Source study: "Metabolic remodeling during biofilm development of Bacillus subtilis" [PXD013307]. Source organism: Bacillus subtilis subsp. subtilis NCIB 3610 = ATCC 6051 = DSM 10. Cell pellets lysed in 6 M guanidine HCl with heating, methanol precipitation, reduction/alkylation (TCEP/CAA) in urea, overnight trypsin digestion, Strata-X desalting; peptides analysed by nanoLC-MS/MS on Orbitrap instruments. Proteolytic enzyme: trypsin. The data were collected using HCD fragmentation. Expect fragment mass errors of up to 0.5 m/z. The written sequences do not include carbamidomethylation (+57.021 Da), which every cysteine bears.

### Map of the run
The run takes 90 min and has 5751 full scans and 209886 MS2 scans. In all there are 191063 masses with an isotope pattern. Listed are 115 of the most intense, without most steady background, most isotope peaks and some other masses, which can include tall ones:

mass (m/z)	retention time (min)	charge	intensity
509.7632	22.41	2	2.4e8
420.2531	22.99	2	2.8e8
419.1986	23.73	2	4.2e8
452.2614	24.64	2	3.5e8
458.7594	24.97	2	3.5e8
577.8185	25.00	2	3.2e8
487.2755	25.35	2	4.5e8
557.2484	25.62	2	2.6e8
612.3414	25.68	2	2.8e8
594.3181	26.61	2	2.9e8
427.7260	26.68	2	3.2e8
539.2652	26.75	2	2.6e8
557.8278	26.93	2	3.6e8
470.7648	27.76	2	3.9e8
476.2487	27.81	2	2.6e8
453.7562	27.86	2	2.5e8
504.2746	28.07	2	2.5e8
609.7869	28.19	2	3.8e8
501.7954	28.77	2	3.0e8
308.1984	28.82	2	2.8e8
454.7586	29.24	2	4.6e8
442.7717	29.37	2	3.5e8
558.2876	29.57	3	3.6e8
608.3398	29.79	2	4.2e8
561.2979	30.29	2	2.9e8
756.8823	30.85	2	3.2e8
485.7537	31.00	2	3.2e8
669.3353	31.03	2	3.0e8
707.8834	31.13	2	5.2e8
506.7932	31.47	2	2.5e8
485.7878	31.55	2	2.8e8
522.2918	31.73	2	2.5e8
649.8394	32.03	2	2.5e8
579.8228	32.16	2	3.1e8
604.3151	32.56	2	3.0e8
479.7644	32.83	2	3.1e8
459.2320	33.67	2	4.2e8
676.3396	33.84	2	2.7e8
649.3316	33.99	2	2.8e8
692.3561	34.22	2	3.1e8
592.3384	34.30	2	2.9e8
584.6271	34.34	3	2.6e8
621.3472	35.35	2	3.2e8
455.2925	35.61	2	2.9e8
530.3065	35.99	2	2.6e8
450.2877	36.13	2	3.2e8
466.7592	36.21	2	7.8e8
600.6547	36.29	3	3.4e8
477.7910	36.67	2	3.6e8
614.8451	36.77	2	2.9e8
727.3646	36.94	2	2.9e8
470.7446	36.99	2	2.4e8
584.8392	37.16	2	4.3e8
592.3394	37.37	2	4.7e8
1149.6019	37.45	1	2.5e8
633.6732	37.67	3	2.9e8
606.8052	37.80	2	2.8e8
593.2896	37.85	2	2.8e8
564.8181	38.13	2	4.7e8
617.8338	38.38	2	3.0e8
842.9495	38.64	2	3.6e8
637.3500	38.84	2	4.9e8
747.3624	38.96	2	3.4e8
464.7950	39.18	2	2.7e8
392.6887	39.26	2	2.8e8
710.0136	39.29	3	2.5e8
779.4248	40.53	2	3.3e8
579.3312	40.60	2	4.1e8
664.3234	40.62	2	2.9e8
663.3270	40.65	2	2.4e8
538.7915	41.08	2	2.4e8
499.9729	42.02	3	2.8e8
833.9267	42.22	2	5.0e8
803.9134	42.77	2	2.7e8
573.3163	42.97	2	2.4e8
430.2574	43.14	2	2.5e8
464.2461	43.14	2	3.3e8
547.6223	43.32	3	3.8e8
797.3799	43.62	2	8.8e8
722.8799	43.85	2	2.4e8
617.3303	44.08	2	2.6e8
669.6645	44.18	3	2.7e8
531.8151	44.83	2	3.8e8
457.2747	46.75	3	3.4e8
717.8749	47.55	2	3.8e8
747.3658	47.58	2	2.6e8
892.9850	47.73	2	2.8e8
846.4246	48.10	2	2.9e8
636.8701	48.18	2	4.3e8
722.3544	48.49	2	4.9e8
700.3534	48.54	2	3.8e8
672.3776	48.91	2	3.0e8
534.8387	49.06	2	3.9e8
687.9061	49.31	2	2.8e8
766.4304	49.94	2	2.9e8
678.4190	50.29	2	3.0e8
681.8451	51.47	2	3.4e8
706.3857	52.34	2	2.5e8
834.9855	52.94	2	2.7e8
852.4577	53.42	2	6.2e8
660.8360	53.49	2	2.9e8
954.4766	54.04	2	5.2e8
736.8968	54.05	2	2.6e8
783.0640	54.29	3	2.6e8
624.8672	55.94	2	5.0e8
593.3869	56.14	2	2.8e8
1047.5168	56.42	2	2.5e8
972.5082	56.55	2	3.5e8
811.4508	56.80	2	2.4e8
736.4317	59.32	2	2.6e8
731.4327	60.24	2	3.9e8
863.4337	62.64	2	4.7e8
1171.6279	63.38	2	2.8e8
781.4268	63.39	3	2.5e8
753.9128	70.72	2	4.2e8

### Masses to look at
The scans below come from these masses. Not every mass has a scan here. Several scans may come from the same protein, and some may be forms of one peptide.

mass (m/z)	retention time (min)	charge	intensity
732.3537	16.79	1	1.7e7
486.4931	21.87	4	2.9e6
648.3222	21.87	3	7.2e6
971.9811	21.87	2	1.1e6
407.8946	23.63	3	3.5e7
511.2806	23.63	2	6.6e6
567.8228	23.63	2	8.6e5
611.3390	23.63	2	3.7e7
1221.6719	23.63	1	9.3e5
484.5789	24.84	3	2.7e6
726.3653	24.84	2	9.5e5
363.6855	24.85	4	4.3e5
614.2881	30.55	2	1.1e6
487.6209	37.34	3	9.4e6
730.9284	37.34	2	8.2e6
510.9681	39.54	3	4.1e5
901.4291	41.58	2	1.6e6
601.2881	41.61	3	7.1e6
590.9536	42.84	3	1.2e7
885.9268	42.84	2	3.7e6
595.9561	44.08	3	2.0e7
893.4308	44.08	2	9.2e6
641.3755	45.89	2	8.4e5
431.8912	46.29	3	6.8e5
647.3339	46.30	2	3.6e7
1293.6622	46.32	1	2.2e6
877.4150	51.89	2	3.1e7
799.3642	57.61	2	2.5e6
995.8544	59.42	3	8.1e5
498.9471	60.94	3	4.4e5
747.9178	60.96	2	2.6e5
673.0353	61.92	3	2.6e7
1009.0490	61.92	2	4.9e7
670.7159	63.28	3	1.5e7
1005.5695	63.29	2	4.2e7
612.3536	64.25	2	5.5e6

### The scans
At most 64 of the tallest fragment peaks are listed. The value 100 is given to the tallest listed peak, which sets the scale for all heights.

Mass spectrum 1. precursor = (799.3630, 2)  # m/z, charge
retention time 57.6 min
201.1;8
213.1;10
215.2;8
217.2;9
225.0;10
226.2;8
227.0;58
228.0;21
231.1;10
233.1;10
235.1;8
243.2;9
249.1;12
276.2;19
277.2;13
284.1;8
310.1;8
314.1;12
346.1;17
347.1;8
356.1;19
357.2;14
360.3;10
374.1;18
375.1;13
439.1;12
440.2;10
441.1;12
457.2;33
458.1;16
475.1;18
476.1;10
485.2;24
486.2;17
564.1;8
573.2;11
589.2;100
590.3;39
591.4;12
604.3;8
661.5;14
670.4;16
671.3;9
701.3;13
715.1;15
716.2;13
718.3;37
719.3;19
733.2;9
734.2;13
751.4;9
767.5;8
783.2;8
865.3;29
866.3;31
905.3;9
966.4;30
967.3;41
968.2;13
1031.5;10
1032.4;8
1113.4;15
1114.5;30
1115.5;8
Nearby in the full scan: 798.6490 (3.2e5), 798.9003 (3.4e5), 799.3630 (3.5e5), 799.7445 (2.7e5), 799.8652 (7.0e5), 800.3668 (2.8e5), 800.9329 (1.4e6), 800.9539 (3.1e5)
Ranking:
  (pyro)-QFPEFTFEPSETR, 99%
Protein: Sulfate adenylyltransferase (sat, O34764)
Matched peaks:
- y2, 276.2
- y5, 589.2
- y6, 718.3
- y7, 865.3
- y8, 966.4
- y9, 1113.4
- y11^2, 670.4
- b3, 356.1
- b4, 485.2
- b6, 733.2
- b6-18, 715.1
- a2, 231.1
- a4, 457.2
- a5, 604.3
- y5+i, 590.3
- y6+i, 719.3

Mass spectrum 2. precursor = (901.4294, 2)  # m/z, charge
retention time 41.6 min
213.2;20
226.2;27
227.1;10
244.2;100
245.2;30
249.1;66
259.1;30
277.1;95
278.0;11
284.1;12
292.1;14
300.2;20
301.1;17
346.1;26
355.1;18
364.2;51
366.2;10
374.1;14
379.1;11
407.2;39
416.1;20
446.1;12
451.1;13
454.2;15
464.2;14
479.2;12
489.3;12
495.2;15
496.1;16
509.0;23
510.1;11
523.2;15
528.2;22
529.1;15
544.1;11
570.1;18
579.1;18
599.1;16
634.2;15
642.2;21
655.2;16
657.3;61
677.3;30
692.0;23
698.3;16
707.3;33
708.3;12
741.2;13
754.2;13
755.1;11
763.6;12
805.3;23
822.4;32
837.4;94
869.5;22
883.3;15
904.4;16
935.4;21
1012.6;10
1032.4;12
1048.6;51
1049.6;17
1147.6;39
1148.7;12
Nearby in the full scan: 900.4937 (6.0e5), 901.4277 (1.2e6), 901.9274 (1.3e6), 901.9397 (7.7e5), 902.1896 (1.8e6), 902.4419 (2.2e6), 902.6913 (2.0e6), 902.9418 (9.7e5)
Ranking:
  M(ox)ESYQVLLDHYYPK, 99%
Protein: Sulfate adenylyltransferase (sat, O34764)
Matched peaks:
- y2, 244.2
- y3, 407.2
- y5, 707.3
- y6, 822.4
- y7, 935.4
- y8, 1048.6
- y9, 1147.6
- y12^2, 763.6
- b2, 277.1
- b3, 364.2
- b5, 655.2
- b6, 754.2
- y2-18, 226.2
- b2-18, 259.1
- b3-18, 346.1
- a2, 249.1
- y5+i, 708.3
- y8+i, 1049.6
- y9+i, 1148.7

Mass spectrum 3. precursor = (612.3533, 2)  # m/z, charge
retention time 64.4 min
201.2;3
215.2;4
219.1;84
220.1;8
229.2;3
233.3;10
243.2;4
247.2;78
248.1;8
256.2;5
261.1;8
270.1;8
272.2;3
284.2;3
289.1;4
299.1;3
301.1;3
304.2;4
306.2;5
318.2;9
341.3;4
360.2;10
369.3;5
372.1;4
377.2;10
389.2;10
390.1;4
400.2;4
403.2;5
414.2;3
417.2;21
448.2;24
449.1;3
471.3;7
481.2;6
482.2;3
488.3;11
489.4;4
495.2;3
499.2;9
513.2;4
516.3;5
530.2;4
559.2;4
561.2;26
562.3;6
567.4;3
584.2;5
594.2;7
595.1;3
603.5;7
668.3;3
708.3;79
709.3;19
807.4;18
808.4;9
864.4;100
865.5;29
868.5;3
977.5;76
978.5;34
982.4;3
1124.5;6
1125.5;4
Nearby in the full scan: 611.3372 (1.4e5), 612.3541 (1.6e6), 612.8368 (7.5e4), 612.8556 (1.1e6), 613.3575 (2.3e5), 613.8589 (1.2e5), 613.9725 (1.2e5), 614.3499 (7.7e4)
Ranking:
  VFLGVFLAAMR, 99%
Protein: Sulfate adenylyltransferase (sat, O34764)
Matched peaks:
- y2, 306.2
- y3, 377.2
- y4, 448.2
- y5, 561.2
- y6, 708.3
- y7, 807.4
- y8, 864.4
- y9, 977.5
- y10, 1124.5
- b2, 247.2
- b3, 360.2
- b4, 417.2
- b5, 516.3
- y2-17, 289.1
- b2-18, 229.2
- a2, 219.1
- a4, 389.2
- a5, 488.3
- y4+i, 449.1
- y5+i, 562.3
- y6+i, 709.3
- y7+i, 808.4
- y8+i, 865.5
- y9+i, 978.5
- y10+i, 1125.5

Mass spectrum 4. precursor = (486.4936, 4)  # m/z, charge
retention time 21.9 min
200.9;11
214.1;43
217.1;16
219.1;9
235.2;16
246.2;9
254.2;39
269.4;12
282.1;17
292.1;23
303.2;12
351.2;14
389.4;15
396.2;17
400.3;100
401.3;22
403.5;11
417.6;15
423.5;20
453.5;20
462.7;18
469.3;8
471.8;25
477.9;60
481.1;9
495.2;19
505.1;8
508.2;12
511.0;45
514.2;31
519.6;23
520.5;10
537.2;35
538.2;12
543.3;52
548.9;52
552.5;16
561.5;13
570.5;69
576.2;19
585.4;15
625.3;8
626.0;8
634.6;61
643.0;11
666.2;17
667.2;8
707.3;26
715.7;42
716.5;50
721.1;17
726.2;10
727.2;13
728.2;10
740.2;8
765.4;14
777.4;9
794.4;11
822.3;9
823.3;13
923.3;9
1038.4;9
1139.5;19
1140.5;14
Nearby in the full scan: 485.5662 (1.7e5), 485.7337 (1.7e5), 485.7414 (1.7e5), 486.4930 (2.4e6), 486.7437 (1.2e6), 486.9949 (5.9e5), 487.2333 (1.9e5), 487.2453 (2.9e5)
Ranking:
  EAVNVYKTDEQEHPGVK, 99%
Protein: Sulfate adenylyltransferase (sat, O34764)
Matched peaks:
- y2, 246.2
- y3, 303.2
- y4, 400.3
- y5, 537.2
- y5^2, 269.4
- y6, 666.2
- y7, 794.4
- y8, 923.3
- y8^2, 462.7
- y9, 1038.4
- y10, 1139.5
- y10^2, 570.5
- y11^2, 634.6
- y11^3, 423.5
- y12^2, 715.7
- y12^3, 477.9
- y13^2, 765.4
- y14^2, 822.3
- y14^3, 548.9
- y7-17, 777.4
- b3-18, 282.1
- b4-18, 396.2
- b5-18, 495.2
- b2 or y4^2, 200.9
- b8^2 or y8-18^2, 453.5
- y4+i, 401.3
- y5+i, 538.2
- y6+i, 667.2
- y10+i, 1140.5

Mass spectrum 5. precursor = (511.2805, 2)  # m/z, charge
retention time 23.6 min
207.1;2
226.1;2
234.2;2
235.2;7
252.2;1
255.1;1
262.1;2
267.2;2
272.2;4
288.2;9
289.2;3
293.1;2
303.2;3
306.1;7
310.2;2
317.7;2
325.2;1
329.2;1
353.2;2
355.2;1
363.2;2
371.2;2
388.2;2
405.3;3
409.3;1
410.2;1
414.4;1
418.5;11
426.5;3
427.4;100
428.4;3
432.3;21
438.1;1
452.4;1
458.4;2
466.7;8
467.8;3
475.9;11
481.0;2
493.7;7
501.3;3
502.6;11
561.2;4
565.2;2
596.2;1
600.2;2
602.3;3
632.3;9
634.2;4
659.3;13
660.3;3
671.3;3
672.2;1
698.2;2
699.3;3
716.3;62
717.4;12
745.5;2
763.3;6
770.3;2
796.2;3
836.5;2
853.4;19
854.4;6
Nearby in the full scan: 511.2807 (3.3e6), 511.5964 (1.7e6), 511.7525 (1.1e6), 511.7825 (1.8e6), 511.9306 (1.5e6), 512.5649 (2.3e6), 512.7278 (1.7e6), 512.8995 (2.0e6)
Ranking:
  APHGGTLVNR, 99%
Protein: Sulfate adenylyltransferase (sat, O34764)
Matched peaks:
- y4, 501.3
- y5, 602.3
- y6, 659.3
- y7, 716.3
- y8, 853.4
- y8^2, 427.4
- y9^2, 475.9
- b3, 306.1
- b7, 634.2
- y3-17, 371.2
- y7-17, 699.3
- y9-18^2, 466.7
- b3-18, 288.2
- y6+i, 660.3
- y7+i, 717.4
- y8+i, 854.4

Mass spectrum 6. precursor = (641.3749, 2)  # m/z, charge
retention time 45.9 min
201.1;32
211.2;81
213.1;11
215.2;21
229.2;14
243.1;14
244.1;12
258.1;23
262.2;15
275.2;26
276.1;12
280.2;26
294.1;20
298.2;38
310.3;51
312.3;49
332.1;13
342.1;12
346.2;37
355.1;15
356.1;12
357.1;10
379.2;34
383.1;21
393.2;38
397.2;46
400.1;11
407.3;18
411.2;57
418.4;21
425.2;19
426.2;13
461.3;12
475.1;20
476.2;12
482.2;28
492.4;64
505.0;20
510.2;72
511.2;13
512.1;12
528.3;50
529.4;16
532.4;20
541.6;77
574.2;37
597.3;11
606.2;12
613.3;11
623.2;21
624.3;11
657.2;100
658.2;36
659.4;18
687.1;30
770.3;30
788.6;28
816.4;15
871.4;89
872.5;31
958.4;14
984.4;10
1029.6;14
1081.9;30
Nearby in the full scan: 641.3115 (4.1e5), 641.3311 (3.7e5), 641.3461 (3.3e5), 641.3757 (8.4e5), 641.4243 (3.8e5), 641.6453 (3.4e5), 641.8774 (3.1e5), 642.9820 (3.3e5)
Ranking:
  SLPITLPVDAQK, 99%
Protein: Sulfate adenylyltransferase (sat, O34764)
Matched peaks:
- y2, 275.2
- y3, 346.2
- y4, 461.3
- y6, 657.2
- y7, 770.3
- y8, 871.4
- y9, 984.4
- y10^2, 541.6
- b2, 201.1
- b3, 298.2
- b4, 411.2
- y2-17, 258.1
- b3-18, 280.2
- b4-18, 393.2
- y6+i, 658.2
- y8+i, 872.5

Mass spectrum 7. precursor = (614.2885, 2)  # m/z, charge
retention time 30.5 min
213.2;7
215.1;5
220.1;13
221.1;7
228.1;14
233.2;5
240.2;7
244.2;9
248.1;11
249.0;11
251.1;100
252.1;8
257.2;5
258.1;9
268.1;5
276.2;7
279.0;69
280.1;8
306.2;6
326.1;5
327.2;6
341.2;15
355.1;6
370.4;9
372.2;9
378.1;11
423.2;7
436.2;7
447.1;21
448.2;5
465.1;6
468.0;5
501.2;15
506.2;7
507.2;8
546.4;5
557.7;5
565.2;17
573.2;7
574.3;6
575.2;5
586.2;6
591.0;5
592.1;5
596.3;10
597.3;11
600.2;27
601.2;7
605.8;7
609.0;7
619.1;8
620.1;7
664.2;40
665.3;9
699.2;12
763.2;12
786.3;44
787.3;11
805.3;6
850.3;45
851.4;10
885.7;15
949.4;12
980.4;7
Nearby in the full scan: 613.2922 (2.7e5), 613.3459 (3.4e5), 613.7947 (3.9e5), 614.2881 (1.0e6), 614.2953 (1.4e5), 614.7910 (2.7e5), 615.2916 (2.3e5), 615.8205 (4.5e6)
Ranking:
  DYVSVVENM(ox)R, 99%
Protein: Sulfate adenylyltransferase (sat, O34764)
Matched peaks:
- y3, 436.2
- y4, 565.2
- y5, 664.2
- y6, 763.2
- y7, 850.3
- y8, 949.4
- b2, 279.0
- b3, 378.1
- b4, 465.1
- b4-18, 447.1
- a2, 251.1
- b4-18+i, 448.2
- y5+i, 665.3
- y7+i, 851.4

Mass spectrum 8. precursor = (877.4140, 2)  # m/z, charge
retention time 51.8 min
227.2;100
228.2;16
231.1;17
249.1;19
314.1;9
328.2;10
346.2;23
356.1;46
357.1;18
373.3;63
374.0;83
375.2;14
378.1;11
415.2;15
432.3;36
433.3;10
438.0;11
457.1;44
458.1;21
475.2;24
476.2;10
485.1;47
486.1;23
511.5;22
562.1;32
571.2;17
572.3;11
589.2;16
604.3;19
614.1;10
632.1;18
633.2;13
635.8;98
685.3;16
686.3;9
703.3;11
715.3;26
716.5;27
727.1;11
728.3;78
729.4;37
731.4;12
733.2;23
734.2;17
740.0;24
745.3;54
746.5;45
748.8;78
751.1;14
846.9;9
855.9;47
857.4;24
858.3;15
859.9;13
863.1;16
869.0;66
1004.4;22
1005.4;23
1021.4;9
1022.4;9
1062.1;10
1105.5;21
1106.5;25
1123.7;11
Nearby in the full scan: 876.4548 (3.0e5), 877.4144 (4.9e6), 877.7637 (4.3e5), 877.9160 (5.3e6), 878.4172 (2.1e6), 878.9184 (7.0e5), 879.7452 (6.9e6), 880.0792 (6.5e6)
Against scan 1, this peptide measures about 156.10 Da heavier. Recurring here: scan 1's b3, b4 and b6. Shifted by that mass, divided by the ion's charge: that scan's y2 to 432.3 (y3 here), y5 to 745.3 (y6 here), y7 to 1021.4 (y8 here), y11^2 to 748.8 (y12^2 here).
Ranking:
  (pyro)-QFPEFTFEPSETRR, 99%
Protein: Sulfate adenylyltransferase (sat, O34764)
Matched peaks:
- y3, 432.3
- y6, 745.3
- y8, 1021.4
- y8^2, 511.5
- y9^2, 562.1
- y10^2, 635.8
- y12^2, 748.8
- b3, 356.1
- b4, 485.1
- b5, 632.1
- b6, 733.2
- b9, 1106.5
- y2-17, 314.1
- y3-17, 415.2
- y7-17, 857.4
- y9-17, 1105.5
- b6-18, 715.3
- a2, 231.1
- a3, 328.2
- a4, 457.1
- a5, 604.3
- y3+i, 433.3
- y7-17+i, 858.3

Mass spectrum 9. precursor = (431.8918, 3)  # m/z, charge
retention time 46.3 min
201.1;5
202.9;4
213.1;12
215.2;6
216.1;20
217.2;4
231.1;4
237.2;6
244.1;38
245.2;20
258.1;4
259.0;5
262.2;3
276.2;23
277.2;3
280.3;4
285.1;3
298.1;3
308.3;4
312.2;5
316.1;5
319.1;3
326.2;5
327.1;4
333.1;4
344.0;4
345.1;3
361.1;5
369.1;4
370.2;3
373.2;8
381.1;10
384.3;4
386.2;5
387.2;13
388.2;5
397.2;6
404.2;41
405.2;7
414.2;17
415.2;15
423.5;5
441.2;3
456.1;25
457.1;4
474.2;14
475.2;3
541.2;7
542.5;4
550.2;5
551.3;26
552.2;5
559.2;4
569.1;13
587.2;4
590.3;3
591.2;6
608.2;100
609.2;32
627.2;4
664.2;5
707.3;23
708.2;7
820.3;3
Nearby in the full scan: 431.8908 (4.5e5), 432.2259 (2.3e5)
Ranking:
  GWETIVGFQTR, 99%
Protein: Sulfate adenylyltransferase (sat, O34764)
Matched peaks:
- y2, 276.2
- y3, 404.2
- y4, 551.3
- y5, 608.2
- y6, 707.3
- b2, 244.1
- b3, 373.2
- b4, 474.2
- b5, 587.2
- y3-18, 386.2
- y3-17, 387.2
- b4-18, 456.1
- b5-18, 569.1
- a2, 216.1
- y3+i, 405.2
- b4-18+i, 457.1
- b4+i, 475.2
- y4+i, 552.2
- y5+i, 609.2
- y6+i, 708.2

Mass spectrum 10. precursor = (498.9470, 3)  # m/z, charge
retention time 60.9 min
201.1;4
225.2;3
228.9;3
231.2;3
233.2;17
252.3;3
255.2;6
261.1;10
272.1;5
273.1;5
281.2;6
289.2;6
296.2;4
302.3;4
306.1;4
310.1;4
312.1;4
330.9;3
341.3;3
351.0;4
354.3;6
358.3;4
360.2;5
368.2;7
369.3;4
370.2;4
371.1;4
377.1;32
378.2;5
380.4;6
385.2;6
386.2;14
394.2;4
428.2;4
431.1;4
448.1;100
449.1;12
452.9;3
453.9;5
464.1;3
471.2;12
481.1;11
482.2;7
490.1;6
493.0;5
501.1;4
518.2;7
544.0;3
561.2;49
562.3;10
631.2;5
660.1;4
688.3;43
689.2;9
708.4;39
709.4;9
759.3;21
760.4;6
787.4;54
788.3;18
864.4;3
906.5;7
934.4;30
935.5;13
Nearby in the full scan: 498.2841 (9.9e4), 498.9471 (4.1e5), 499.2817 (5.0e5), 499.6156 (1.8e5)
Compared with scan 3, the neutral mass is about 271.13 Da heavier. Shared peaks include that scan's y2, y3, y4, y5, y6 and y8. Moved by the same mass: that scan's b2 to 518.2 (b4 here), b3 to 631.2 (b5 here), b4 to 688.3 (b6 here), b5 to 787.4 (b7 here).
Ranking:
  DRVFLGVFLAAMR, 99%
Protein: Sulfate adenylyltransferase (sat, O34764)
Matched peaks:
- y2, 306.1
- y3, 377.1
- y4, 448.1
- y5, 561.2
- y6, 708.4
- y8, 864.4
- b2, 272.1
- b3, 371.1
- b4, 518.2
- b5, 631.2
- b6, 688.3
- b7, 787.4
- b7^2, 394.2
- b8, 934.4
- b4-17, 501.1
- a7, 759.3
- y3+i, 378.2
- y4+i, 449.1
- y5+i, 562.3
- b6+i, 689.2
- y6+i, 709.4
- b7+i, 788.3
- b8+i, 935.5

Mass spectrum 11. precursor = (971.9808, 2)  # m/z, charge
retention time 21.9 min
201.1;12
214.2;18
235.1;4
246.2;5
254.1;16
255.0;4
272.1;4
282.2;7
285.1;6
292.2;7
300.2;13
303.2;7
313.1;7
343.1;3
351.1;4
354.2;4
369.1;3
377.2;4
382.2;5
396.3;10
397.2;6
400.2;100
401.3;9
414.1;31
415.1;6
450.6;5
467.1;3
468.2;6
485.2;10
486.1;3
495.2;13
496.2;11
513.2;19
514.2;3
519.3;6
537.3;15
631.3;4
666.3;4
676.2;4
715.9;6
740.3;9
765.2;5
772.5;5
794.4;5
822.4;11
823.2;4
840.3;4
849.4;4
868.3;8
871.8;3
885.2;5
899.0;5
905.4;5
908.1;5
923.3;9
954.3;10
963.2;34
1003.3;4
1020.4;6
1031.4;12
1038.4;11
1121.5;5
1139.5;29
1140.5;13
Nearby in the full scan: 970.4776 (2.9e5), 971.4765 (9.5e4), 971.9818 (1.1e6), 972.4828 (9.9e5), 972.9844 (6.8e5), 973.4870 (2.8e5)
Same neutral mass as scan 4, at another charge and at about the same time. Recurring here: that scan's y5, y6, y7, y8, y9, y10, y12^2 and y14^2.
Ranking:
  EAVNVYKTDEQEHPGVK, 99%
Protein: Sulfate adenylyltransferase (sat, O34764)
Matched peaks:
- y2, 246.2
- y3, 303.2
- y4, 400.2
- y5, 537.3
- y6, 666.3
- y7, 794.4
- y8, 923.3
- y9, 1038.4
- y10, 1139.5
- y12^2, 715.9
- y14^2, 822.4
- b2, 201.1
- b3, 300.2
- b4, 414.1
- b5, 513.2
- b6, 676.2
- y3-18, 285.1
- y4-18, 382.2
- y5-18, 519.3
- b3-18, 282.2
- b4-18, 396.3
- b5-18, 495.2
- a3, 272.1
- a5, 485.2
- precursor-18^2, 963.2
- y4+i, 401.3
- b4+i, 415.1
- b5+i, 514.2
- y10+i, 1140.5

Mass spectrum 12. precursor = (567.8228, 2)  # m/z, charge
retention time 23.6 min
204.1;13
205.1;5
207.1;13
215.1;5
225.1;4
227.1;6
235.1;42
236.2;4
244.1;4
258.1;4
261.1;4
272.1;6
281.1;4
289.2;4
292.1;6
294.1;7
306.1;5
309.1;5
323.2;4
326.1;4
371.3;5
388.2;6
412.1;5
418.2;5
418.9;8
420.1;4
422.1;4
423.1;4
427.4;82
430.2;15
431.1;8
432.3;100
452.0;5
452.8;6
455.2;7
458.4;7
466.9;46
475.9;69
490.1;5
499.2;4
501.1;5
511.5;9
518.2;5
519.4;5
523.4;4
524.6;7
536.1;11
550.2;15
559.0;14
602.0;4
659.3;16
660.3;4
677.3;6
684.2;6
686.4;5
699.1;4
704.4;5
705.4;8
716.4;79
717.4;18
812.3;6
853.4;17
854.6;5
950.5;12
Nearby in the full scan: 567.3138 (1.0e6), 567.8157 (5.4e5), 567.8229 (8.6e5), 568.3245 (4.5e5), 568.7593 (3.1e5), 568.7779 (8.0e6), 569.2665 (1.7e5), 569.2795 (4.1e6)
Compared with scan 5, the neutral mass is about 113.08 Da heavier. The two peak together, so the shorter may have broken off the longer in the ion source. Recurring here: that scan's y6, y7, y8, y8^2 and y9^2.
Ranking:
  LAPHGGTLVNR, 99%
Protein: Sulfate adenylyltransferase (sat, O34764)
Matched peaks:
- y2, 289.2
- y3, 388.2
- y6, 659.3
- y7, 716.4
- y8, 853.4
- y8^2, 427.4
- y9, 950.5
- y9^2, 475.9
- y10^2, 511.5
- y2-17, 272.1
- y9-18^2, 466.9
- precursor-18^2, 559.0
- y6+i, 660.3
- y7+i, 717.4

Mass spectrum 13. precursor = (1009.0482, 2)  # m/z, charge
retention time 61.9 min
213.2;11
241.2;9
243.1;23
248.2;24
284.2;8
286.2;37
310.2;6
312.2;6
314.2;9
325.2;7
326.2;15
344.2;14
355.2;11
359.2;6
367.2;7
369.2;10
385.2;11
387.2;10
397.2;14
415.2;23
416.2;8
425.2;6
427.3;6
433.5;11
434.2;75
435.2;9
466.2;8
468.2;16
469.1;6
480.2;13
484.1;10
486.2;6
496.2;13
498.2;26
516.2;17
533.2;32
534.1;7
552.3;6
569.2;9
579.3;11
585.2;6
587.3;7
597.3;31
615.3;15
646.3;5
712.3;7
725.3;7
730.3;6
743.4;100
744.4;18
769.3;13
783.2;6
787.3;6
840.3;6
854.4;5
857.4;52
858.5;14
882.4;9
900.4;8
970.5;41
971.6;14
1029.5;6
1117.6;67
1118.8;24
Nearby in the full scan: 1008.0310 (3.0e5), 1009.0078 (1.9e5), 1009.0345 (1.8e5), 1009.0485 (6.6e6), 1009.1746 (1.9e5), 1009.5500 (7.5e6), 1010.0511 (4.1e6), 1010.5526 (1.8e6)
Ranking:
  TALETVDGLFLNPLVGETK, 99%
Protein: Sulfate adenylyltransferase (sat, O34764)
Matched peaks:
- y2, 248.2
- y4, 434.2
- y5, 533.2
- y6, 646.3
- y7, 743.4
- y8, 857.4
- y9, 970.5
- y10, 1117.6
- b3, 286.2
- b4, 415.2
- b5, 516.2
- b6, 615.3
- b7, 730.3
- b8, 787.3
- b9, 900.4
- y3-18, 359.2
- y7-18, 725.3
- y8-17, 840.3
- b4-18, 397.2
- b5-18, 498.2
- b6-18, 597.3
- b7-18, 712.3
- b8-18, 769.3
- b9-18, 882.4
- b10-18, 1029.5
- a4, 387.2
- a6, 587.3
- y4+i, 435.2
- y5+i, 534.1
- y7+i, 744.4
- y8+i, 858.5
- y9+i, 971.6
- y10+i, 1118.8

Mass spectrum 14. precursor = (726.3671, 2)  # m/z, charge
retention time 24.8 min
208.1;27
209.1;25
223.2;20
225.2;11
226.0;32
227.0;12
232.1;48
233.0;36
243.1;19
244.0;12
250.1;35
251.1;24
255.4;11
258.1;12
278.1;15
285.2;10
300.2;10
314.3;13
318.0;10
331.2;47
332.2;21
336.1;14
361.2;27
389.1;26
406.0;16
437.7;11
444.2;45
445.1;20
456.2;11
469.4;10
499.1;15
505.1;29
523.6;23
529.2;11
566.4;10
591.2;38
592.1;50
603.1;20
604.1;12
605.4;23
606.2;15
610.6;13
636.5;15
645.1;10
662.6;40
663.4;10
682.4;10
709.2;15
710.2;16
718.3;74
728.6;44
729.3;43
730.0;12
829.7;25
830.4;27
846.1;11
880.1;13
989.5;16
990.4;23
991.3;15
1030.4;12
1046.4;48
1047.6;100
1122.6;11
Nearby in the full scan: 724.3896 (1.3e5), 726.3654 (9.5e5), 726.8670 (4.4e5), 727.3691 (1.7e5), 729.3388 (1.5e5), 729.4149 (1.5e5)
Ranking:
  KNYGCTHFIVGR, 99%
Protein: Sulfate adenylyltransferase (sat, O34764) (or a close relative)
Matched peaks:
- y2, 232.1
- y3, 331.2
- y4, 444.2
- y5, 591.2
- y6, 728.6
- y8, 989.5
- y9, 1046.4
- y11^2, 662.6
- b2, 243.1
- b3, 406.0
- b2-18, 225.2
- b2-17, 226.0
- b3-17, 389.1
- b8-18, 990.4
- y10^2 or b5-18, 605.4
- precursor-17^2, 718.3
- b8-18+i, 991.3

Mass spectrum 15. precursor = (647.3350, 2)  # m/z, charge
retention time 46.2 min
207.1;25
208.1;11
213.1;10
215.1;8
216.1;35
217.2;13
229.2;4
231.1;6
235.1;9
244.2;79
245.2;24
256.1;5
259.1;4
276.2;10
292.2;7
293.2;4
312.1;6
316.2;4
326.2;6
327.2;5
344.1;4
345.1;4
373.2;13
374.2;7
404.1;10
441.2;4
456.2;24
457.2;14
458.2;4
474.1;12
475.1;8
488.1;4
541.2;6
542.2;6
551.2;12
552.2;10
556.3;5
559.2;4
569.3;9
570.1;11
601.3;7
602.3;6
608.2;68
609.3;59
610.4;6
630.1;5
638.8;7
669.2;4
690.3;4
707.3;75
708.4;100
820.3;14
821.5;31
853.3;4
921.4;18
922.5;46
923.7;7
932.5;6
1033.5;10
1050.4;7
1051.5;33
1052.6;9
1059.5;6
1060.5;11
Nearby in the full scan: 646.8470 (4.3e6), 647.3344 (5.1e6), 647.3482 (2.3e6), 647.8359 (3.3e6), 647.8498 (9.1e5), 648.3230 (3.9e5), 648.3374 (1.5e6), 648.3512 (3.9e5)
The same neutral mass as scan 9, in a different charge state and at about the same time. The peaks in common include scan 9's b2, b3, b4, y2, y3, y4, y5 and y6.
Ranking:
  GWETIVGFQTR, 99%
Protein: Sulfate adenylyltransferase (sat, O34764)
Matched peaks:
- y2, 276.2
- y3, 404.1
- y4, 551.2
- y5, 608.2
- y6, 707.3
- y7, 820.3
- y8, 921.4
- y9, 1050.4
- b2, 244.2
- b3, 373.2
- b4, 474.1
- y2-17, 259.1
- y6-17, 690.3
- y9-17, 1033.5
- b4-18, 456.2
- b5-18, 569.3
- a2, 216.1
- a5, 559.2

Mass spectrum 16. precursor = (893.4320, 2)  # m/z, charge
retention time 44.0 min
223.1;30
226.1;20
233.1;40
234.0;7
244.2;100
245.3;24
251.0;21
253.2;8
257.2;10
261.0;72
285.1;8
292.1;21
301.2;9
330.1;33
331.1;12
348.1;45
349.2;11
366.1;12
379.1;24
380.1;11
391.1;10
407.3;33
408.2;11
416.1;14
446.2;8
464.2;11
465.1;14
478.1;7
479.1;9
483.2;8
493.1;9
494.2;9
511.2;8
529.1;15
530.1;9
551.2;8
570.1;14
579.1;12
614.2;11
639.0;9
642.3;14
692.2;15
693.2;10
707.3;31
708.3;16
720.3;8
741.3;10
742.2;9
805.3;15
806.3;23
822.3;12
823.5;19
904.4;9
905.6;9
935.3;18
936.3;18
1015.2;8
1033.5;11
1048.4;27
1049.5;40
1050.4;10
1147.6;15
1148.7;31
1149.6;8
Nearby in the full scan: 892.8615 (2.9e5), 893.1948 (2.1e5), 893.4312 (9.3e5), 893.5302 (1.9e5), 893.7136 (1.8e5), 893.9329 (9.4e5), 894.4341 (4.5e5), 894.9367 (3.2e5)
Compared with scan 2, the neutral mass is about 15.99 Da lighter. The peaks in common include scan 2's y2, y3, y5, y6, y7, y8 and y9. Shifted by that mass: scan 2's b2 to 261.0, b3 to 348.1.
Ranking:
  MESYQVLLDHYYPK, 99%
Protein: Sulfate adenylyltransferase (sat, O34764)
Matched peaks:
- y2, 244.2
- y3, 407.3
- y4, 570.1
- y5, 707.3
- y6, 822.3
- y7, 935.3
- y8, 1048.4
- y9, 1147.6
- b2, 261.0
- b3, 348.1
- b4, 511.2
- y2-18, 226.1
- y6-17, 805.3
- b3-18, 330.1
- b4-18, 493.1
- b6-18, 720.3
- a2, 233.1
- a4, 483.2
- y3+i, 408.2
- y5+i, 708.3

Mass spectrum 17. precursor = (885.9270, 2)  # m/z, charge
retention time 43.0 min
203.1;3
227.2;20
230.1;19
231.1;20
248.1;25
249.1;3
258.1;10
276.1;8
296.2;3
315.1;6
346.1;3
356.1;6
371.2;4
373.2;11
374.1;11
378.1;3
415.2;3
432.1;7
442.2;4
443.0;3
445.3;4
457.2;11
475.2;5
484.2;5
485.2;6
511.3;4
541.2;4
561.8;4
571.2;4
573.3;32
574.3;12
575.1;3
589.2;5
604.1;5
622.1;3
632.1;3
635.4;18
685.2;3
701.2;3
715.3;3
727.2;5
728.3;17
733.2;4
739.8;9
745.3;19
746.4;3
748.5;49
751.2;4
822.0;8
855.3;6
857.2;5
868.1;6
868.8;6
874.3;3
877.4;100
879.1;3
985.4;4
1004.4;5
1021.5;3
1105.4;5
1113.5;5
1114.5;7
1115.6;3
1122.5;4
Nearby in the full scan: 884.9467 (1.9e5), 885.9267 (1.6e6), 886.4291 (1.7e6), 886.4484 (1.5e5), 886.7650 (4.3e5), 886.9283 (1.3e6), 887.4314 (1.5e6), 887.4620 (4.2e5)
Relative to scan 8, this peptide measures about 17.03 Da heavier. Shared peaks include that scan's y3, y6, y8, y10^2 and y12^2. Moved by the same mass: scan 8's b3 to 373.2.
Ranking:
  QFPEFTFEPSETRR, 99%
Protein: Sulfate adenylyltransferase (sat, O34764)
Matched peaks:
- y3, 432.1
- y6, 745.3
- y7, 874.3
- y8, 1021.5
- y9, 1122.5
- y10^2, 635.4
- y12^2, 748.5
- b2, 276.1
- b3, 373.2
- y3-17, 415.2
- y6-17, 728.3
- y8-17, 1004.4
- b2-18, 258.1
- b3-17, 356.1
- b4-18, 484.2
- b4-17, 485.2
- b5-17, 632.1
- b6-17, 733.2
- a2, 248.1
- y6+i, 746.4

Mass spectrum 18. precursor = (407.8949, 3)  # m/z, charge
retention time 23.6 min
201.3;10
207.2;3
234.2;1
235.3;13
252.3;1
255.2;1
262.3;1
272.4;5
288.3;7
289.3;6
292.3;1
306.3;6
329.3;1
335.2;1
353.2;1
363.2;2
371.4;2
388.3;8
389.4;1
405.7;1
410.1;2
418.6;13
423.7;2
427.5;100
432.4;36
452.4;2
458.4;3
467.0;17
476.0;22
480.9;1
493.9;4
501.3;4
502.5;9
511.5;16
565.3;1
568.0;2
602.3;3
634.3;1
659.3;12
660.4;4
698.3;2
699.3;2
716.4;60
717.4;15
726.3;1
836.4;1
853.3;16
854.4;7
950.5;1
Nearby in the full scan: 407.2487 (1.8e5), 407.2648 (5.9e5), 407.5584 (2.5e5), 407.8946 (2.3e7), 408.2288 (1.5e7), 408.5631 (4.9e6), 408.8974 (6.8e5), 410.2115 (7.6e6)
Against scan 12, this peptide measures about 87.03 Da heavier. The two peak together, so the shorter may have broken off the longer in the ion source. Shared peaks include scan 12's y3, y6, y7, y8, y8^2, y9^2 and y10^2.
Ranking:
  SLAPHGGTLVNR, 99%
Protein: Sulfate adenylyltransferase (sat, O34764)
Matched peaks:
- y3, 388.3
- y4, 501.3
- y5, 602.3
- y6, 659.3
- y7, 716.4
- y8, 853.3
- y8^2, 427.5
- y9^2, 476.0
- y10^2, 511.5
- b2, 201.3
- y7-18, 698.3
- y10-18^2, 502.5
- b10-18^2, 458.4
- y8-18^2 or y8-17^2, 418.6
- y9-18^2 or b10^2, 467.0
- y3+i, 389.4
- y6+i, 660.4
- y7+i, 717.4
- y8+i, 854.4

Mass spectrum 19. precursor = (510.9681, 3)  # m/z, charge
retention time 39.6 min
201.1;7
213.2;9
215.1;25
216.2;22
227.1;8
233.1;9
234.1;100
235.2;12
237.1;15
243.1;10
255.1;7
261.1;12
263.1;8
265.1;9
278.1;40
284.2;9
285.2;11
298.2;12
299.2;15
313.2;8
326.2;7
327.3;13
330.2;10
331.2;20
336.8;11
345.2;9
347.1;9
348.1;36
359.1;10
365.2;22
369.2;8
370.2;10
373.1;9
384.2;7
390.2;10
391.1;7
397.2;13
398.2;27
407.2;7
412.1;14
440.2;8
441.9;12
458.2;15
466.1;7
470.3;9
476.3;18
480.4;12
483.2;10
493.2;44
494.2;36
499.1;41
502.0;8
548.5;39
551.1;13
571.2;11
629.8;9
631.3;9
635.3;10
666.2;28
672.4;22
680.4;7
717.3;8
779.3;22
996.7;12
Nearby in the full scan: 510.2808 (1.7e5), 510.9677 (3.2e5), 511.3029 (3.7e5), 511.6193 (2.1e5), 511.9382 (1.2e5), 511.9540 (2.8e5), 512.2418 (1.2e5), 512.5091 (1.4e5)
Ranking:
  GNTYVGGPITLIK(but)K, 65%
  GNTYVGGPITLIKK(but), 20%
The site of the modification is ambiguous.
Protein: Sulfate adenylyltransferase (sat, O34764)
Matched peaks (first sequence):
- y2, 345.2
- y3, 458.2
- y4, 571.2
- y5, 672.4
- y5^2, 336.8
- y7^2, 441.9
- y8^2, 470.3
- y9, 996.7
- y9^2, 499.1
- y10^2, 548.5
- y11^2, 629.8
- y12^2, 680.4
- y3-18, 440.2
- b3-18, 255.1

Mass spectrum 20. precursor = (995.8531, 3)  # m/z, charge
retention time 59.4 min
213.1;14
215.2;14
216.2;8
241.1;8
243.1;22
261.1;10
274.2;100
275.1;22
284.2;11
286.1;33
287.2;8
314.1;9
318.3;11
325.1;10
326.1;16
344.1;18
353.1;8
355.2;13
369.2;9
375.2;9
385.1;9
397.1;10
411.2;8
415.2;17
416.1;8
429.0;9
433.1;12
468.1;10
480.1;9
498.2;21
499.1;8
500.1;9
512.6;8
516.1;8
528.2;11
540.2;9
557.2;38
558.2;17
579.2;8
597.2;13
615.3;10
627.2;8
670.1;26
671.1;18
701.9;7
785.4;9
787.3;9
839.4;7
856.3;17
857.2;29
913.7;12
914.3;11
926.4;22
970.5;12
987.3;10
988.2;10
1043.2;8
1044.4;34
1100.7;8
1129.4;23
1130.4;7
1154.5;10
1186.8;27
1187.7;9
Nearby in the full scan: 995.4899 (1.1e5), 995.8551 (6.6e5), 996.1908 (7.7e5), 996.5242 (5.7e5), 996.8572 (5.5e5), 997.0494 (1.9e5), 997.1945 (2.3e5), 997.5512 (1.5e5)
Relative to scan 13, the neutral mass is about 968.46 Da heavier. Recurring here: scan 13's b3, b4, b5, b6 and b8.
Ranking:
  TALETVDGLFLNPLVGETKSDDIPADVR, 98%
Protein: Sulfate adenylyltransferase (sat, O34764)
Matched peaks:
- y2, 274.2
- y5, 557.2
- y7, 785.4
- y9, 987.3
- y13^2, 701.9
- y16^2, 856.3
- y17^2, 913.7
- b3, 286.1
- b4, 415.2
- b5, 516.1
- b6, 615.3
- b8, 787.3
- y5-17, 540.2
- b4-18, 397.1
- b5-18, 498.2
- b6-18, 597.2
- y18^2 or y9-17, 970.5
- b5-18+i, 499.1
- y5+i, 558.2

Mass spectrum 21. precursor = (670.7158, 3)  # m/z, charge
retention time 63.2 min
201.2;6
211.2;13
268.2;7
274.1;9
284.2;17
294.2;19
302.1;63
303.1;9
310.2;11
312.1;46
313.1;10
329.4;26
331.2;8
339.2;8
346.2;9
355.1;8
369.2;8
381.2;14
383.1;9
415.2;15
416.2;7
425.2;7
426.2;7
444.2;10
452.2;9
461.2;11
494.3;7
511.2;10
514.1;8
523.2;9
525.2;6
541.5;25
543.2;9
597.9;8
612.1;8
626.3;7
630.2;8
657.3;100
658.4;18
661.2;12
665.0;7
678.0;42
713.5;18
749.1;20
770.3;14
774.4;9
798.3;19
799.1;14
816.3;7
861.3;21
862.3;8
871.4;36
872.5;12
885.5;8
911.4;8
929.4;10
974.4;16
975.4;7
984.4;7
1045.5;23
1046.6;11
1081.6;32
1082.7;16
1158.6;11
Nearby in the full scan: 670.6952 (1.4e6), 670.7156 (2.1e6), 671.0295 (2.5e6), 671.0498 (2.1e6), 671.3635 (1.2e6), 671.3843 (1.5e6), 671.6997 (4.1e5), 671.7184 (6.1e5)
Relative to scan 6, this peptide measures about 728.39 Da heavier. Shared peaks include scan 6's y3, y4, y6, y7, y8, y9 and y10^2. Moved by the same mass: scan 6's b2 to 929.4 (b9 here).
Ranking:
  LSSGVVWSLPITLPVDAQK, 99%
Protein: Sulfate adenylyltransferase (sat, O34764)
Matched peaks:
- y3, 346.2
- y4, 461.2
- y6, 657.3
- y6^2, 329.4
- y7, 770.3
- y8, 871.4
- y9, 984.4
- y10, 1081.6
- y10^2, 541.5
- y11^2, 597.9
- b2, 201.2
- b5, 444.2
- b6, 543.2
- b8, 816.3
- b9, 929.4
- b5-18, 426.2
- b6-18, 525.2
- b8-18, 798.3
- b9-18, 911.4
- precursor-18^3, 665.0
- y6+i, 658.4
- y8+i, 872.5
- y10+i, 1082.7

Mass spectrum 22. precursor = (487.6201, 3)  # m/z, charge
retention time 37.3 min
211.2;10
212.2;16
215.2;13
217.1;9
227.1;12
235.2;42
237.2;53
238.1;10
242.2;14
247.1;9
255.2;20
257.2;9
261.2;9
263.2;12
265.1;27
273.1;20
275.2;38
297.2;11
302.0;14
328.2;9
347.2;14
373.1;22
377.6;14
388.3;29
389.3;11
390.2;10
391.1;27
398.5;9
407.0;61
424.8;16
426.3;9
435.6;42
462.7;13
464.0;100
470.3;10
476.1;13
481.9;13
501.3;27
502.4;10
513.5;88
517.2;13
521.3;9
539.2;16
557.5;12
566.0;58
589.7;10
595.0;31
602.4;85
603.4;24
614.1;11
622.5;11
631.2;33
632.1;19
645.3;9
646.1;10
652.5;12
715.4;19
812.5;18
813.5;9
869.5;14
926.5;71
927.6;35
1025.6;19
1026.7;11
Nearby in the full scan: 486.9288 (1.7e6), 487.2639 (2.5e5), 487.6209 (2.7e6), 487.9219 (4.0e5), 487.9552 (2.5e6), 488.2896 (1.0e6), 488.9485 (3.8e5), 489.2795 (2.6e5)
Ranking:
  GNTYVGGPITLIKK, 99%
Protein: Sulfate adenylyltransferase (sat, O34764)
Matched peaks:
- y2, 275.2
- y3, 388.3
- y4, 501.3
- y5, 602.4
- y6, 715.4
- y7, 812.5
- y7^2, 407.0
- y8, 869.5
- y8^2, 435.6
- y9, 926.5
- y9^2, 464.0
- y10, 1025.6
- y10^2, 513.5
- y11^2, 595.0
- y12^2, 645.3
- b3, 273.1
- y2-18, 257.2
- b5-18, 517.2
- precursor-18^3, 481.9
- y4+i, 502.4
- y5+i, 603.4
- y7+i, 813.5
- y9+i, 927.6
- y10+i, 1026.7

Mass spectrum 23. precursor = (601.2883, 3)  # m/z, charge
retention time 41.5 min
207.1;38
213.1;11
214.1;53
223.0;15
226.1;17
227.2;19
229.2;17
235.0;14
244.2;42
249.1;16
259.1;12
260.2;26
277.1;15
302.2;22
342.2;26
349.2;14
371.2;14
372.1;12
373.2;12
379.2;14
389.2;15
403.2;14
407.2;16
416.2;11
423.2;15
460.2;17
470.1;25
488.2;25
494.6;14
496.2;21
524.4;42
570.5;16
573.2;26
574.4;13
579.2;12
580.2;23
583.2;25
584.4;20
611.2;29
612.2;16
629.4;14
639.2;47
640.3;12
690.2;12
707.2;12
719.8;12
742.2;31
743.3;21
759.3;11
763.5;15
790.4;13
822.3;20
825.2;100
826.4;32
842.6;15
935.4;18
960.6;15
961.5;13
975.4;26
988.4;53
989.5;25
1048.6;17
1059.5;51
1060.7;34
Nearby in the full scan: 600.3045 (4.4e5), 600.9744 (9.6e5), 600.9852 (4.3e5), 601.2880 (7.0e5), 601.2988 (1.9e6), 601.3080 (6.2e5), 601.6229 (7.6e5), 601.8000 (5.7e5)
The same neutral mass as scan 2, in a different charge state and at about the same time. Recurring here: that scan's b2, y2, y3, y5, y6, y7, y8 and y12^2.
Ranking:
  M(ox)ESYQVLLDHYYPK, 99%
Protein: Sulfate adenylyltransferase (sat, O34764)
Matched peaks:
- y2, 244.2
- y3, 407.2
- y4, 570.5
- y5, 707.2
- y6, 822.3
- y7, 935.4
- y8, 1048.6
- y11^2, 719.8
- y12^2, 763.5
- b2, 277.1
- y2-18, 226.1
- y2-17, 227.2
- b2-18, 259.1
- a2, 249.1

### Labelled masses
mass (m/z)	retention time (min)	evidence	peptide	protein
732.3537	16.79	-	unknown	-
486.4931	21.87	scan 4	EAVNVYKTDEQEHPGVK	sat
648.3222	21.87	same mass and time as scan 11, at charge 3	EAVNVYKTDEQEHPGVK	sat
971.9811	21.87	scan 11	EAVNVYKTDEQEHPGVK	sat
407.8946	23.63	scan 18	SLAPHGGTLVNR	sat
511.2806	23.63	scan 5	APHGGTLVNR	sat
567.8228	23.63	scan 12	LAPHGGTLVNR	sat
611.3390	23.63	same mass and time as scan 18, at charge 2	SLAPHGGTLVNR	sat
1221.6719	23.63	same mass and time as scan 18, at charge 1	SLAPHGGTLVNR	sat
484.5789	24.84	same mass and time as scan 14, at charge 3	KNYGCTHFIVGR	sat (or a close relative)
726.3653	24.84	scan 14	KNYGCTHFIVGR	sat (or a close relative)
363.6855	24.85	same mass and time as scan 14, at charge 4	KNYGCTHFIVGR	sat (or a close relative)
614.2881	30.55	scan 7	DYVSVVENM(ox)R	sat
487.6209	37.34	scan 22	GNTYVGGPITLIKK	sat
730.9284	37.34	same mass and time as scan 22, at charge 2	GNTYVGGPITLIKK	sat
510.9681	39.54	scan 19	GNTYVGGPITLIK(but)K (site uncertain)	sat
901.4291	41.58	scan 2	M(ox)ESYQVLLDHYYPK	sat
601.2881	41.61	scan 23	M(ox)ESYQVLLDHYYPK	sat
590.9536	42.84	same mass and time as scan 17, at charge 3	QFPEFTFEPSETRR	sat
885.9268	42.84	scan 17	QFPEFTFEPSETRR	sat
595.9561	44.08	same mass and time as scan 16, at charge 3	MESYQVLLDHYYPK	sat
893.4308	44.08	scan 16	MESYQVLLDHYYPK	sat
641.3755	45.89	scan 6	SLPITLPVDAQK	sat
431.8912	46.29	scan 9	GWETIVGFQTR	sat
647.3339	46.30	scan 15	GWETIVGFQTR	sat
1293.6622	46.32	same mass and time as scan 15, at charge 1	GWETIVGFQTR	sat
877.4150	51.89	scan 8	(pyro)-QFPEFTFEPSETRR	sat
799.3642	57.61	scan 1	(pyro)-QFPEFTFEPSETR	sat
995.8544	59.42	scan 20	TALETVDGLFLNPLVGETKSDDIPADVR	sat
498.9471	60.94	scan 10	DRVFLGVFLAAMR	sat
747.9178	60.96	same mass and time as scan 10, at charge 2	DRVFLGVFLAAMR	sat
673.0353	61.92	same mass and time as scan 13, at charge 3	TALETVDGLFLNPLVGETK	sat
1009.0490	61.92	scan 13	TALETVDGLFLNPLVGETK	sat
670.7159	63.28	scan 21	LSSGVVWSLPITLPVDAQK	sat
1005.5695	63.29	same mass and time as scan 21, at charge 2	LSSGVVWSLPITLPVDAQK	sat
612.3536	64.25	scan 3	VFLGVFLAAMR	sat

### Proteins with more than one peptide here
- Scans 1, 2, 3, 4, 5, 6, 7, 8, 9, 10, 11, 12, 13, 14, 15, 16, 17, 18, 19, 20, 21, 22 and 23: 17 peptides of Sulfate adenylyltransferase (sat, O34764). These scans cover residues 2-13, 56-84, 119-135, 141-154, 158-171, 177-187, 200-254 and 269-280 of its 382 residues. 1 of the peptides could also come from a close relative.